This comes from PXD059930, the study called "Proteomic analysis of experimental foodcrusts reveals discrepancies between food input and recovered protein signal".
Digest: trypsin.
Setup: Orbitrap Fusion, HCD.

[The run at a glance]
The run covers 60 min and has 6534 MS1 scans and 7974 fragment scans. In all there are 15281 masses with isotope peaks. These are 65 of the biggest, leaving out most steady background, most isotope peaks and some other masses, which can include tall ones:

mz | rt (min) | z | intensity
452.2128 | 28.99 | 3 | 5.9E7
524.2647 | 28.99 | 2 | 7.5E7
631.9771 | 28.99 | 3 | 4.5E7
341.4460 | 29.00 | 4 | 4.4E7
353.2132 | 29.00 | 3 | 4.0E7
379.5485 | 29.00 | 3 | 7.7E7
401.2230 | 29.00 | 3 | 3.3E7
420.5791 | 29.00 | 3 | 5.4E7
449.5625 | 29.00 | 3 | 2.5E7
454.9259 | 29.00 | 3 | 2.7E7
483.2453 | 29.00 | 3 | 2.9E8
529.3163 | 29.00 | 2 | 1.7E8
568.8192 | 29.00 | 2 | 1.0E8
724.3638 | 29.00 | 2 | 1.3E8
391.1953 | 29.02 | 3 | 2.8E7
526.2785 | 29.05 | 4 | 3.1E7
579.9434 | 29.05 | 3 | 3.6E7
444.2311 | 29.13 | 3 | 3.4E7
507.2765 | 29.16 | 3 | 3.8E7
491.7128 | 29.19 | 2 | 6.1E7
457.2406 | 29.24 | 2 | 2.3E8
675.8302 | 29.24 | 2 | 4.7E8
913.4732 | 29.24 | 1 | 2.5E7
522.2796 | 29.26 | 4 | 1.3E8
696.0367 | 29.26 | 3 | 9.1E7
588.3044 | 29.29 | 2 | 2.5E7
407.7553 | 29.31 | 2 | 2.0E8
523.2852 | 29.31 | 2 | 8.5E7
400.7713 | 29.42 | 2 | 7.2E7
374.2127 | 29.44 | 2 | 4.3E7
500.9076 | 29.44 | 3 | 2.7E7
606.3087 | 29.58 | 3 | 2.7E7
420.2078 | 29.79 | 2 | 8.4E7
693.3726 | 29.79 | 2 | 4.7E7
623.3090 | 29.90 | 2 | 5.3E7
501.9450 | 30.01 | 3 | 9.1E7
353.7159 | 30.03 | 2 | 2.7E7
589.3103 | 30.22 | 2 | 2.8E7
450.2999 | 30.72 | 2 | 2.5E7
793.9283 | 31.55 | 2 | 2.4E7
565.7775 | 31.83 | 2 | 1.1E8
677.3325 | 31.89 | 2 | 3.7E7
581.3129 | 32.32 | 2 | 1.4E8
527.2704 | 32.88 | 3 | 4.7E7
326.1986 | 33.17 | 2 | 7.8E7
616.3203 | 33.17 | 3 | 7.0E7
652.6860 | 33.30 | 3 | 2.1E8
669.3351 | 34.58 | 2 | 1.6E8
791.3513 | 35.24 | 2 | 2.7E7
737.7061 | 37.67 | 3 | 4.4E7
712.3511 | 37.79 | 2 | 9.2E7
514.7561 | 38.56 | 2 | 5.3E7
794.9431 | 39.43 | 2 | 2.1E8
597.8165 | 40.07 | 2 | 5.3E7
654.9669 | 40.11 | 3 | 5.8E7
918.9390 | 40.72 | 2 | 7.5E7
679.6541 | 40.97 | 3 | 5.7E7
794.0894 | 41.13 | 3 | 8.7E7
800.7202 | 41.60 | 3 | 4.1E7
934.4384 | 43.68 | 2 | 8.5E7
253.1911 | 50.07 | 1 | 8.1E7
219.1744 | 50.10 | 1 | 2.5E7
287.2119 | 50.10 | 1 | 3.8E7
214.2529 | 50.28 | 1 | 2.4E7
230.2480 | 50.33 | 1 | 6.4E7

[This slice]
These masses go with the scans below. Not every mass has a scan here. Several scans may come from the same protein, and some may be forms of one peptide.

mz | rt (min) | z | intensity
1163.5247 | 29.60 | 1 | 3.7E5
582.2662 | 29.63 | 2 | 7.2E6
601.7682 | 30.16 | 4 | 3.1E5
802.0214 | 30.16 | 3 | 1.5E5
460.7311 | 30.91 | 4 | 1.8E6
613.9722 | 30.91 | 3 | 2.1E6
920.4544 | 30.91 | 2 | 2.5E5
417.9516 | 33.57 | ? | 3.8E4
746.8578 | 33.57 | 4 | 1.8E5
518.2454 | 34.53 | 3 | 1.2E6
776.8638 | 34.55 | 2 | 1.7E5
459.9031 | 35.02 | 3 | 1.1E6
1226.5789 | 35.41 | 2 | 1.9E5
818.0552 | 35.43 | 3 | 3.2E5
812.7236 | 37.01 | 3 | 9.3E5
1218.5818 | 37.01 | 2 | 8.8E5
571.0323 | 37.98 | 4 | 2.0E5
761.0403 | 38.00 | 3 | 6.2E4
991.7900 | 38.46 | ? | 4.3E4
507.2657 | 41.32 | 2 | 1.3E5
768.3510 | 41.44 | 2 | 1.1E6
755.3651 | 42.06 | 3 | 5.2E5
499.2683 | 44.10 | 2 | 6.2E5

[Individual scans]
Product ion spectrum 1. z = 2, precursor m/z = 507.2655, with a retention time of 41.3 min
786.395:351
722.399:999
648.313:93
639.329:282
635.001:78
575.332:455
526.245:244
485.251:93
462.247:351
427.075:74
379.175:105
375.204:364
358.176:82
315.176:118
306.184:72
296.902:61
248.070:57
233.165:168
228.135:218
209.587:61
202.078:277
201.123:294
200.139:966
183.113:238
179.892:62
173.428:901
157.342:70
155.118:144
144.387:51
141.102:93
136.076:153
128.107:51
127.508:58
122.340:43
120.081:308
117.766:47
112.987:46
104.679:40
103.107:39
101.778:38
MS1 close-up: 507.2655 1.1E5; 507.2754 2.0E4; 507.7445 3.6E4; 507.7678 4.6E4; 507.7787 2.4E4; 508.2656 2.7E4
Matched peaks:
379.175 → y3 +GM[+15.9949]R
526.245 → y4 +F
639.329 → y5 +I
786.395 → y6 +F
228.135 → b2 +NL
375.204 → b3 +F
315.176 → y3-CH4SO
462.247 → y4-CH4SO
575.332 → y5-CH4SO
722.399 → y6-CH4SO
358.176 → b3-NH3
200.139 → a2
120.081 → Imm-F
Peptide call: NLFIFGM[+15.9949]R (confidence 99%)

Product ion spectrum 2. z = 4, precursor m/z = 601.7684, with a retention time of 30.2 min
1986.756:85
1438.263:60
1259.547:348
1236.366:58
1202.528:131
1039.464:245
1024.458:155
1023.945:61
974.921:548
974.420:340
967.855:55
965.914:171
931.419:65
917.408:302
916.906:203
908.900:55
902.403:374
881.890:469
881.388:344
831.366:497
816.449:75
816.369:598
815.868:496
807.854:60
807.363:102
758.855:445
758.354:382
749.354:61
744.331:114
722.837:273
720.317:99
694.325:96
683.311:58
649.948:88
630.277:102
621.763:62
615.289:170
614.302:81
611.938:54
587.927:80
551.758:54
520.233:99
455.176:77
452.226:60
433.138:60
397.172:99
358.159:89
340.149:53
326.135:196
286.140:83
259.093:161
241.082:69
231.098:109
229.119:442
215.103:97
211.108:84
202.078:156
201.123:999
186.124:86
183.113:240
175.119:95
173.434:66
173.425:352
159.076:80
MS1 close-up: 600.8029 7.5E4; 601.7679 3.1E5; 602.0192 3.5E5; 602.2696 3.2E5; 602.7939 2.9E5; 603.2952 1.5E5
Matched peaks:
175.119 → y1 +R
452.226 → y3 +YN
615.289 → y4 +Y
744.331 → y5 +E
831.366 → y6 +S
902.403 → y7 +A
1039.464 → y8 +H
520.233 → y8²⁺
1259.547 → y10 +GY
630.277 → y10²⁺
694.325 → y11²⁺ +K
722.837 → y12²⁺ +G
758.354 → y13²⁺ +A
815.868 → y14²⁺ +D
881.388 → y15²⁺ +M
587.927 → y15³⁺
916.906 → y16²⁺ +A
974.420 → y17²⁺ +D
649.948 → y17³⁺
1023.945 → y18²⁺ +V
229.119 → b2 +VE
358.159 → b3 +E
1202.528 → b12
683.311 → b13²⁺ +Y
621.763 → y10-NH3²⁺
749.354 → y13-H2O²⁺
965.914 → y17-NH3²⁺
211.108 → b2-H2O
340.149 → b3-H2O
201.123 → a2
159.076 → internal-AS
186.124 → internal-GK
215.103 → internal-VD
231.098 → internal-EE-CO
241.082 → internal-EE-H2O
259.093 → internal-EE
286.140 → internal-VDA
433.138 → internal-DAMD
758.855 → y13²⁺ M+1
816.369 → y14²⁺ M+1
881.890 → y15²⁺ M+1
917.408 → y16²⁺ M+1
974.921 → y17²⁺ M+1
Peptide call: VEEVDAMDAGKGYHASEYYNR (confidence 99%)

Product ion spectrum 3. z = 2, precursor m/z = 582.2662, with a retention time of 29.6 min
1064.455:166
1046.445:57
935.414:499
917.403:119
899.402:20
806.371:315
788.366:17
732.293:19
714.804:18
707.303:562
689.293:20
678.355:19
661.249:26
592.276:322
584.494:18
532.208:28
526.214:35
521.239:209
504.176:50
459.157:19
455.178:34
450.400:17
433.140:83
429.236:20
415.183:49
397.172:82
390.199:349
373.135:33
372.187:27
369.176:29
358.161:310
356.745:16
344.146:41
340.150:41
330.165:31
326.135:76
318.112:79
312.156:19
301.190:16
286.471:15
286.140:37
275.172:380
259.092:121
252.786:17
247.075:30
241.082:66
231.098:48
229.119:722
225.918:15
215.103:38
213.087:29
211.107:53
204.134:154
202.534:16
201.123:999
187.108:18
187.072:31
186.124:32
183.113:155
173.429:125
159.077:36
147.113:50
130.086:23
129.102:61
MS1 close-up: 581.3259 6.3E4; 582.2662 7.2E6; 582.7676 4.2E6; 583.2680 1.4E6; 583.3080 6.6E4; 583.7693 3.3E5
Matched peaks:
147.113 → y1 +K
204.134 → y2 +G
275.172 → y3 +A
390.199 → y4 +D
521.239 → y5 +M
592.276 → y6 +A
707.303 → y7 +D
806.371 → y8 +V
935.414 → y9 +E
1064.455 → y10 +E
229.119 → b2 +VE
358.161 → b3 +E
129.102 → y1-H2O
130.086 → y1-NH3
186.124 → y2-H2O
187.108 → y2-NH3
372.187 → y4-H2O
689.293 → y7-H2O
788.366 → y8-H2O
917.403 → y9-H2O
1046.445 → y10-H2O
211.107 → b2-H2O
340.150 → b3-H2O
201.123 → a2
330.165 → a3
159.077 → internal-DA-CO
187.072 → internal-DA
215.103 → internal-VD
231.098 → internal-EE-CO
241.082 → internal-EE-H2O
247.075 → internal-MD
259.092 → internal-EE
286.140 → internal-VDA
318.112 → internal-DAM
326.135 → internal-EVD-H2O
344.146 → internal-EVD
415.183 → internal-EVDA
433.140 → internal-DAMD
Peptide call: VEEVDAMDAGK (confidence 99%)

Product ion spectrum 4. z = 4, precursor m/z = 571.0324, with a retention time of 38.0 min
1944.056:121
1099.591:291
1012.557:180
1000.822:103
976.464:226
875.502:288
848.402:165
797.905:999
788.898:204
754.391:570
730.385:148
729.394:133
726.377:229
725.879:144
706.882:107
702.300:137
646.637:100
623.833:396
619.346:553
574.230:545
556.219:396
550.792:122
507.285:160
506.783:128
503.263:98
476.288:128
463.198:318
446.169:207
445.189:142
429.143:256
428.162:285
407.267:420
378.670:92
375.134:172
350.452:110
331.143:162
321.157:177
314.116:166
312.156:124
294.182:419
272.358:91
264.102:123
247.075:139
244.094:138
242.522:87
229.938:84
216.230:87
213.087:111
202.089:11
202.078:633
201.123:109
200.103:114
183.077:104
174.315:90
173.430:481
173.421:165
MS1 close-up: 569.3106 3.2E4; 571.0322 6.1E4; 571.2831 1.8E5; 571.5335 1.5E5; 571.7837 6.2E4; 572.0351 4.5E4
Matched peaks:
294.182 → y2 +FK
407.267 → y3 +L
619.346 → y5 +PD
875.502 → y7 +KQ
1012.557 → y8 +H
506.783 → y8²⁺
1099.591 → y9 +S
623.833 → y10²⁺ +F
725.879 → y12²⁺ +GF
754.391 → y13²⁺ +G
503.263 → y13³⁺
797.905 → y14²⁺ +S
200.103 → b2 +QA
331.143 → b3 +M
446.169 → b4 +D
574.230 → b5 +Q
729.394 → y6-H2O
730.385 → y6-NH3
788.898 → y14-H2O²⁺
183.077 → b2-NH3
314.116 → b3-NH3
428.162 → b4-H2O
429.143 → b4-NH3
556.219 → b5-H2O
201.123 → internal-IS
213.087 → internal-PD
244.094 → internal-DQ
247.075 → internal-MD
375.134 → internal-MDQ
507.285 → y8²⁺ M+1
726.377 → y12²⁺ M+1
Peptide call: QAMDQISGGFFSHKQPDLFK (confidence 99%)

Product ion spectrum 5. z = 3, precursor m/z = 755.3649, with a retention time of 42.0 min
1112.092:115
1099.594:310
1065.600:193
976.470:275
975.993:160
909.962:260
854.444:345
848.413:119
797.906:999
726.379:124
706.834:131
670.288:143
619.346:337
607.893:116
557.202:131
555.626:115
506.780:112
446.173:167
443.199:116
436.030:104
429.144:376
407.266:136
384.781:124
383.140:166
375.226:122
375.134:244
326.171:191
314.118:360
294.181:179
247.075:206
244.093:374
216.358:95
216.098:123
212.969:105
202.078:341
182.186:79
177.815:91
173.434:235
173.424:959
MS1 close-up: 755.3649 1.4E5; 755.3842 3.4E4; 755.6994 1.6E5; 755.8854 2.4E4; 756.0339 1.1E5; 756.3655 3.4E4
Compared with scan 4, this peptide measures about 17.03 Da lighter. Recurring here: scan 4's y2, y3, y5, y8²⁺, y9 and y14²⁺. Moved by the same mass: scan 4's b3 to 314.118, b4 to 429.144, b5 to 557.202.
Matched peaks:
294.181 → y2 +FK
407.266 → y3 +L
619.346 → y5 +PD
506.780 → y8²⁺ +HKQ
1099.594 → y9 +S
797.906 → y14²⁺
854.444 → y15²⁺ +I
975.993 → y17²⁺ +DQ
314.118 → b3 +[-17.0265]-QAM
429.144 → b4 +D
557.202 → b5 +Q
670.288 → b6 +I
909.962 → y16-NH3²⁺
216.098 → internal-DQ-CO
244.093 → internal-DQ
247.075 → internal-MD
326.171 → internal-PDL
375.134 → internal-MDQ
446.173 → internal-AMDQ
Peptide call: [-17.0265]-QAMDQISGGFFSHKQPDLFK (confidence 90%)

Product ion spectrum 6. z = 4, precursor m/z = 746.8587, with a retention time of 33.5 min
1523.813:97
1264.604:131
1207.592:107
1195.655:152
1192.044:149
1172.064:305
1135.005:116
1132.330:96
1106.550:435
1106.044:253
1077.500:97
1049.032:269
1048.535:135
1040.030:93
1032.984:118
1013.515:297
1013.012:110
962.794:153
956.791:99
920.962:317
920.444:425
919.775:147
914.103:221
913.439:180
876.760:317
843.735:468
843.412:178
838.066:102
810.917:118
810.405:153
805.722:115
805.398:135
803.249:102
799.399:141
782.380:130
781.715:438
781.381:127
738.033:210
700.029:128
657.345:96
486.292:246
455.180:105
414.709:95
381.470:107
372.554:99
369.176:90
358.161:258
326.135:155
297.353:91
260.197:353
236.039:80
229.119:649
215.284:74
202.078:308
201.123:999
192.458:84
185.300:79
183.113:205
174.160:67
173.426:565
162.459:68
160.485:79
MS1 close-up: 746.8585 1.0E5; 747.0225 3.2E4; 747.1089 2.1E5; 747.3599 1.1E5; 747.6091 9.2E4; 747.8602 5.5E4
Relative to scan 2, the neutral mass is about 580.36 Da heavier. Shared peaks include that scan's b2 and b3. Shifted by that mass, divided by the ion's charge: scan 2's y4 to 1195.655 (y9 here), y8²⁺ to 810.405 (y13²⁺ here), y10²⁺ to 920.444 (y15²⁺ here), y12²⁺ to 1013.012 (y17²⁺ here), y13²⁺ to 1048.535 (y18²⁺ here).
Matched peaks:
260.197 → y2 +LK
486.292 → y4 +PE
1195.655 → y9
810.405 → y13²⁺
920.444 → y15²⁺ +GY
1013.012 → y17²⁺ +GK
1048.535 → y18²⁺ +A
1106.044 → y19²⁺ +D
781.381 → y20³⁺ +M
1264.604 → y22²⁺ +DA
843.412 → y22³⁺
229.119 → b2 +VE
358.161 → b3 +E
1040.030 → y18-NH3²⁺
201.123 → a2
1049.032 → y18²⁺ M+1
1106.550 → y19²⁺ M+1
Peptide call: VEEVDAMDAGKGYHASEYYNRIPELK (confidence 90%)

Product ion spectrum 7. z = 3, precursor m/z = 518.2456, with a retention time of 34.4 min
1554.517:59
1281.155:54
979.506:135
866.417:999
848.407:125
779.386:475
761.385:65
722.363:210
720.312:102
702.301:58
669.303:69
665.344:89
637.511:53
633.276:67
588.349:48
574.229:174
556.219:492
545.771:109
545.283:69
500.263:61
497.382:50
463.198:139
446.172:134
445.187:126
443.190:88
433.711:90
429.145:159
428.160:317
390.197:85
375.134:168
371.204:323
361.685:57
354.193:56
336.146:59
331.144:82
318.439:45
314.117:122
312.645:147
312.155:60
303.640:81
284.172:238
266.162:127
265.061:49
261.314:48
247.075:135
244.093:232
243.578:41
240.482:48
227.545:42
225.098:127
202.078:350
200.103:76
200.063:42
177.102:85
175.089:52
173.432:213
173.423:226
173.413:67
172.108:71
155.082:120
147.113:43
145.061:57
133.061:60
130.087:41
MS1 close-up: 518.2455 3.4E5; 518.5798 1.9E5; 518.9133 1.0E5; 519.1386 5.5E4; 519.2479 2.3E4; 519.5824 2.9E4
Against scan 4, the neutral mass is about 728.39 Da lighter. The peaks in common include scan 4's b2, b3, b4 and b5. Shifted by that mass, divided by the ion's charge: that scan's y7 to 147.113 (y1 here), y8 to 284.172 (y2 here), y9 to 371.204 (y3 here), y12²⁺ to 361.685 (y6²⁺ here), y13²⁺ to 390.197 (y7²⁺ here).
Matched peaks:
147.113 → y1 +K
284.172 → y2 +H
371.204 → y3 +S
665.344 → y5 +FF
722.363 → y6 +G
361.685 → y6²⁺
779.386 → y7 +G
390.197 → y7²⁺
866.417 → y8 +S
433.711 → y8²⁺
979.506 → y9 +I
200.103 → b2 +QA
331.144 → b3 +M
446.172 → b4 +D
574.229 → b5 +Q
130.087 → y1-NH3
266.162 → y2-H2O
177.102 → y3-H2O²⁺
500.263 → y4-H2O
848.407 → y8-H2O
545.283 → y10-H2O²⁺
545.771 → y10-NH3²⁺
314.117 → b3-NH3
428.160 → b4-H2O
429.145 → b4-NH3
556.219 → b5-H2O
669.303 → b6-H2O
172.108 → a2
145.061 → internal-SG
225.098 → internal-SH
244.093 → internal-DQ
247.075 → internal-MD
375.134 → internal-MDQ
Peptide call: QAMDQISGGFFSHK (confidence 99%)

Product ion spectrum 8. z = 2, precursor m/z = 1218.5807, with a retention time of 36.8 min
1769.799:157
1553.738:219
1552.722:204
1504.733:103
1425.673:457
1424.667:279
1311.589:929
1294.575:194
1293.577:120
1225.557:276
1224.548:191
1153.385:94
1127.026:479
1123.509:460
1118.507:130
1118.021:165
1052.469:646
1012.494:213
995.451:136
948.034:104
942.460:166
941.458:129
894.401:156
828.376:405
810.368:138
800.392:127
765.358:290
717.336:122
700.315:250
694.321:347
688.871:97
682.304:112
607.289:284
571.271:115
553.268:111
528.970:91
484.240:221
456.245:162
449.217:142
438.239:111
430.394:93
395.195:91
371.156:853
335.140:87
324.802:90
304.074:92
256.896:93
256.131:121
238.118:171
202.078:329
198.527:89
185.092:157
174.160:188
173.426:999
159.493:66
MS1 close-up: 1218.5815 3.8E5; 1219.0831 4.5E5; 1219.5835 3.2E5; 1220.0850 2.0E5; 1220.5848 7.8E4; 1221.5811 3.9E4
Matched peaks:
449.217 → y4
607.289 → y6 +GT
694.321 → y7 +S
765.358 → y8 +A
894.401 → y9 +E
995.451 → y10 +T
1052.469 → y11 +G
1123.509 → y12 +A
1224.548 → y13 +T
1311.589 → y14 +S
1424.667 → y15 +I
1552.722 → y16 +Q
941.458 → y19²⁺ +LSE
1012.494 → b10
1293.577 → y14-H2O
1294.575 → y14-NH3
1118.021 → y23-NH3²⁺
238.118 → internal-PSA-H2O
256.131 → internal-PSA
371.156 → internal-PSAD
484.240 → internal-PSADL
571.271 → internal-PSADLS
1225.557 → y13 M+1
1425.673 → y15 M+1
1553.738 → y16 M+1
Peptide call: AIPSADLSEQISTAGTEASGTGNMK (confidence 99%)

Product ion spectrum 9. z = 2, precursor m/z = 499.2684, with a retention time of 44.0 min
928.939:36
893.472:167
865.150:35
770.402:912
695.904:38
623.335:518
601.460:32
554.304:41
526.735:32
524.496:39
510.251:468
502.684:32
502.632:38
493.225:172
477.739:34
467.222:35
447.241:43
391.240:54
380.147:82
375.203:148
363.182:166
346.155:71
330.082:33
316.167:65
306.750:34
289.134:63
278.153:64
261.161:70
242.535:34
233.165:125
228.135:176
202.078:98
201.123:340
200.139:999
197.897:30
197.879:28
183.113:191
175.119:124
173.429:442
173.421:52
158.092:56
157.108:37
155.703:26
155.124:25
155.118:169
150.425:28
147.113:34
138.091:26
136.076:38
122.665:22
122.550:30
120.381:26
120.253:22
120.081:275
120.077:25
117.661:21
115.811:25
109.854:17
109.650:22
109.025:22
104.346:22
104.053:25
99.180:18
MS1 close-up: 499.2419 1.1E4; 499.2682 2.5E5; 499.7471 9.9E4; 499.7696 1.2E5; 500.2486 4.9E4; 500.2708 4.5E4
Compared with scan 1, this peptide measures about 15.99 Da lighter. The peaks in common include scan 1's b2 and b3. Shifted by that mass: that scan's y3 to 363.182, y4 to 510.251, y5 to 623.335, y6 to 770.402.
Matched peaks:
175.119 → y1 +R
363.182 → y3 +GM
510.251 → y4 +F
623.335 → y5 +I
770.402 → y6 +F
228.135 → b2 +NL
375.203 → b3 +F
157.108 → y1-H2O
158.092 → y1-NH3
289.134 → y2-NH3
346.155 → y3-NH3
493.225 → y4-NH3
200.139 → a2
233.165 → internal-LF-CO
261.161 → internal-LF
104.053 → Imm-M
120.081 → Imm-F
Peptide call: NLFIFGMR (confidence 98%)

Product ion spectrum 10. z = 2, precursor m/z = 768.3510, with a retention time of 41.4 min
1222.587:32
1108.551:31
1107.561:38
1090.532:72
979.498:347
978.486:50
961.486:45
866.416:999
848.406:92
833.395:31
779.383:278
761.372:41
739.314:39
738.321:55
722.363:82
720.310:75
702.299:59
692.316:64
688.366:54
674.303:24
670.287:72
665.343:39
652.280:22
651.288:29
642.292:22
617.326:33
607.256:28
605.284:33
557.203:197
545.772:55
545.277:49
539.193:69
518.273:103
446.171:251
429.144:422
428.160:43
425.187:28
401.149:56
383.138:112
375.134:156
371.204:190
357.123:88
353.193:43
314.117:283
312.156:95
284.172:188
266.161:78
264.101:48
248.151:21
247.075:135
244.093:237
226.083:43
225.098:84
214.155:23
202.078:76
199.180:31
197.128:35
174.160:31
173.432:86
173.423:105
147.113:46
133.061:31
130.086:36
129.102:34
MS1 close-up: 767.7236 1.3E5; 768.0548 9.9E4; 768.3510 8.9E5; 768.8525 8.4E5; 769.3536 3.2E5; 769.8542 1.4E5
Relative to scan 7, the neutral mass is about 17.03 Da lighter. Shared peaks include scan 7's y1, y2, y3, y5, y6, y7, y8 and y9. Shifted by that mass: that scan's b3 to 314.117, b4 to 429.144, b5 to 557.203.
Matched peaks:
147.113 → y1 +K
284.172 → y2 +H
371.204 → y3 +S
518.273 → y4 +F
665.343 → y5 +F
722.363 → y6 +G
779.383 → y7 +G
866.416 → y8 +S
979.498 → y9 +I
1107.561 → y10 +Q
1222.587 → y11 +D
314.117 → b3 +[-17.0265]-QAM
429.144 → b4 +D
557.203 → b5 +Q
670.287 → b6 +I
129.102 → y1-H2O
130.086 → y1-NH3
266.161 → y2-H2O
353.193 → y3-H2O
761.372 → y7-H2O
848.406 → y8-H2O
961.486 → y9-H2O
1090.532 → y10-NH3
545.277 → y10-H2O²⁺
545.772 → y10-NH3²⁺
539.193 → b5-H2O
652.280 → b6-H2O
739.314 → b7-H2O
401.149 → a4
642.292 → a6
225.098 → internal-SH
244.093 → internal-DQ
247.075 → internal-MD
375.134 → internal-MDQ
446.171 → internal-AMDQ
Peptide call: [-17.0265]-QAMDQISGGFFSHK (confidence 99%)

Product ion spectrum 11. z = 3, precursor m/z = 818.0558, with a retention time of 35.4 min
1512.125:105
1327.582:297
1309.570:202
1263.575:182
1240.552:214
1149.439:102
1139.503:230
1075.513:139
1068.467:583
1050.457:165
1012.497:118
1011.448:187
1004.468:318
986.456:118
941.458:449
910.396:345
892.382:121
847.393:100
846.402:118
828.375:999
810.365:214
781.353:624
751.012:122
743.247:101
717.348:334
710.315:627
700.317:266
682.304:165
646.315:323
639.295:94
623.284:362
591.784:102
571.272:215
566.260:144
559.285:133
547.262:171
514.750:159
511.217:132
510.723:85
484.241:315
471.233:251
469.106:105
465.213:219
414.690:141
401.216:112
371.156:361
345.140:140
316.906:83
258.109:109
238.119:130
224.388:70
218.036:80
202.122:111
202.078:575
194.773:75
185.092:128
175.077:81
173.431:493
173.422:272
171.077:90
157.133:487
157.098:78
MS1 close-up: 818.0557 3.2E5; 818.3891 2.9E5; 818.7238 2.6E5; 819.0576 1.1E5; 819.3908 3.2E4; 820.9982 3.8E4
Compared with scan 8, the neutral mass is about 16.00 Da heavier. The peaks in common include scan 8's b10. Shifted by that mass: that scan's y4 to 465.213, y6 to 623.284, y7 to 710.315, y8 to 781.353, y9 to 910.396.
Matched peaks:
465.213 → y4
566.260 → y5 +T
623.284 → y6 +G
710.315 → y7 +S
781.353 → y8 +A
910.396 → y9 +E
1011.448 → y10 +T
1068.467 → y11 +G
1139.503 → y12 +A
1240.552 → y13 +T
1327.582 → y14 +S
1012.497 → b10
401.216 → y4-CH4SO
559.285 → y6-CH4SO
646.315 → y7-CH4SO
846.402 → y9-CH4SO
892.382 → y9-H2O
1004.468 → y11-CH4SO
1050.457 → y11-H2O
1309.570 → y14-H2O
157.133 → a2
345.140 → internal-SEQ
371.156 → internal-PSAD
484.241 → internal-PSADL
571.272 → internal-PSADLS
Peptide call: AIPSADLSEQISTAGTEASGTGNM[+15.9949]K (confidence 99%)

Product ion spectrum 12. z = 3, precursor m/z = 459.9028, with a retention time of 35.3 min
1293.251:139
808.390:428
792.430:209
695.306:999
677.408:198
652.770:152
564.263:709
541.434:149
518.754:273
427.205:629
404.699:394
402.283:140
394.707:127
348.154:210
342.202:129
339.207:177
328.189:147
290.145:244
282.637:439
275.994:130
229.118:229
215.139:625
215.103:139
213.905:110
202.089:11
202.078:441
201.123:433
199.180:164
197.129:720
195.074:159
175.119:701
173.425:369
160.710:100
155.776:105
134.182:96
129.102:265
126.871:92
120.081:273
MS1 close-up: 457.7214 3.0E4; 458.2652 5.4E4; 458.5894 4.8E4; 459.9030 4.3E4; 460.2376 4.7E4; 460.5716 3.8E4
Matched peaks:
175.119 → y1 +R
290.145 → y2 +D
427.205 → y3 +H
564.263 → y4 +H
282.637 → y4²⁺
695.306 → y5 +M
348.154 → y5²⁺
808.390 → y6 +L
404.699 → y6²⁺
518.754 → y8²⁺ +DL
342.202 → b3 +ELV
215.139 → a2
201.123 → internal-DL-CO
215.103 → internal-VD
229.118 → internal-DL
328.189 → internal-LVD
Peptide call: ELVDLLMHHDR (confidence 99%)

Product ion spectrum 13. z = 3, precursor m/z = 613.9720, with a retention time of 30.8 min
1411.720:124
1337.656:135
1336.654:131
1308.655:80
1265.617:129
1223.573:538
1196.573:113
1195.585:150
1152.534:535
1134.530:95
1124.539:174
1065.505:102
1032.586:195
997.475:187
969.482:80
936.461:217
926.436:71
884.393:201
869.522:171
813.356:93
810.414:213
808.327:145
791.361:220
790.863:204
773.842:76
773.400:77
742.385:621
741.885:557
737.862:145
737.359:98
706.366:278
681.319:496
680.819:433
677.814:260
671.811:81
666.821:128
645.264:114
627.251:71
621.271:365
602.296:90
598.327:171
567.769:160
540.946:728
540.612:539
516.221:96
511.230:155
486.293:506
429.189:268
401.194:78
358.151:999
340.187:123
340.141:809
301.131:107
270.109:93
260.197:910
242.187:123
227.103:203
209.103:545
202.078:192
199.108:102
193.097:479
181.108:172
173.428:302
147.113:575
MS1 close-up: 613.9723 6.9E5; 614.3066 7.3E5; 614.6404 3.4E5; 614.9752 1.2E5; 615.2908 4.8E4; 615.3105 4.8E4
Relative to scan 6, the neutral mass is about 1144.51 Da lighter. The peaks in common include that scan's y2, y4 and y13²⁺.
Matched peaks:
147.113 → y1 +K
260.197 → y2 +L
486.293 → y4 +PE
869.522 → y7 +NRI
1032.586 → y8 +Y
598.327 → y9²⁺ +Y
1411.720 → y11 +SE
706.366 → y11²⁺
741.885 → y12²⁺ +A
810.414 → y13²⁺ +H
540.612 → y13³⁺
358.151 → b3 +GYH
429.189 → b4 +A
516.221 → b5 +S
645.264 → b6 +E
808.327 → b7 +Y
621.271 → b10²⁺ +YNR
677.814 → b11²⁺ +I
790.863 → b13²⁺ +PE
242.187 → y2-H2O
340.141 → b3-H2O
627.251 → b6-H2O
193.097 → a2
401.194 → a4
181.108 → internal-HA-CO
199.108 → internal-PE-CO
209.103 → internal-HA
227.103 → internal-PE
301.131 → internal-YH
340.187 → internal-IPE
540.946 → y13³⁺ M+1
742.385 → y12²⁺ M+1
791.361 → b13²⁺ M+1
Peptide call: GYHASEYYNRIPELK (confidence 99%)

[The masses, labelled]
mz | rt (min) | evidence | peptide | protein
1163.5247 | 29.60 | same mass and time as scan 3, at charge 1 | VEEVDAMDAGK | pygma
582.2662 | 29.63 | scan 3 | VEEVDAMDAGK | pygma
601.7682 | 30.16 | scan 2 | VEEVDAMDAGKGYHASEYYNR | pygma
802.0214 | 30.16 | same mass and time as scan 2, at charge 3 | VEEVDAMDAGKGYHASEYYNR | pygma
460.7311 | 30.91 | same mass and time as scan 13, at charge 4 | GYHASEYYNRIPELK | pygma
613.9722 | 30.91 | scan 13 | GYHASEYYNRIPELK | pygma
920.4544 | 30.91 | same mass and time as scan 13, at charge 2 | GYHASEYYNRIPELK | pygma
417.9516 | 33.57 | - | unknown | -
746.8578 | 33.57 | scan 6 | VEEVDAMDAGKGYHASEYYNRIPELK | pygma
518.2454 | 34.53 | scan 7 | QAMDQISGGFFSHK | pygma
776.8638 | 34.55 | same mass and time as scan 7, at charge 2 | QAMDQISGGFFSHK | pygma
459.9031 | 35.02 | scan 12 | ELVDLLMHHDR | pygma
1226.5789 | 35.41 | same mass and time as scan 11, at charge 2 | AIPSADLSEQISTAGTEASGTGNM[+15.9949]K | pygma
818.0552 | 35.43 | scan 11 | AIPSADLSEQISTAGTEASGTGNM[+15.9949]K | pygma
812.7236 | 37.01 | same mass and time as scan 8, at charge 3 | AIPSADLSEQISTAGTEASGTGNMK | pygma
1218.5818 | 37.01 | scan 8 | AIPSADLSEQISTAGTEASGTGNMK | pygma
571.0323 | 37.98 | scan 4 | QAMDQISGGFFSHKQPDLFK | pygma
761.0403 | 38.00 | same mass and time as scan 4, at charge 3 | QAMDQISGGFFSHKQPDLFK | pygma
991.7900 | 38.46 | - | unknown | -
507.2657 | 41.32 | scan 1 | NLFIFGM[+15.9949]R | pygma
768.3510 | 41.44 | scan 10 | [-17.0265]-QAMDQISGGFFSHK | pygma
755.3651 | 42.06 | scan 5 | [-17.0265]-QAMDQISGGFFSHKQPDLFK | pygma
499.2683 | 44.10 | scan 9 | NLFIFGMR | pygma

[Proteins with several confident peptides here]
- Scans 1, 2, 3, 4, 5, 6, 7, 8, 9, 10, 11, 12 and 13: 9 peptides of Alpha-1,4 glucan phosphorylase (pygma, B5DG55, Salmo salar). These scans cover residues 657-681 and 708-772 of its 844 residues.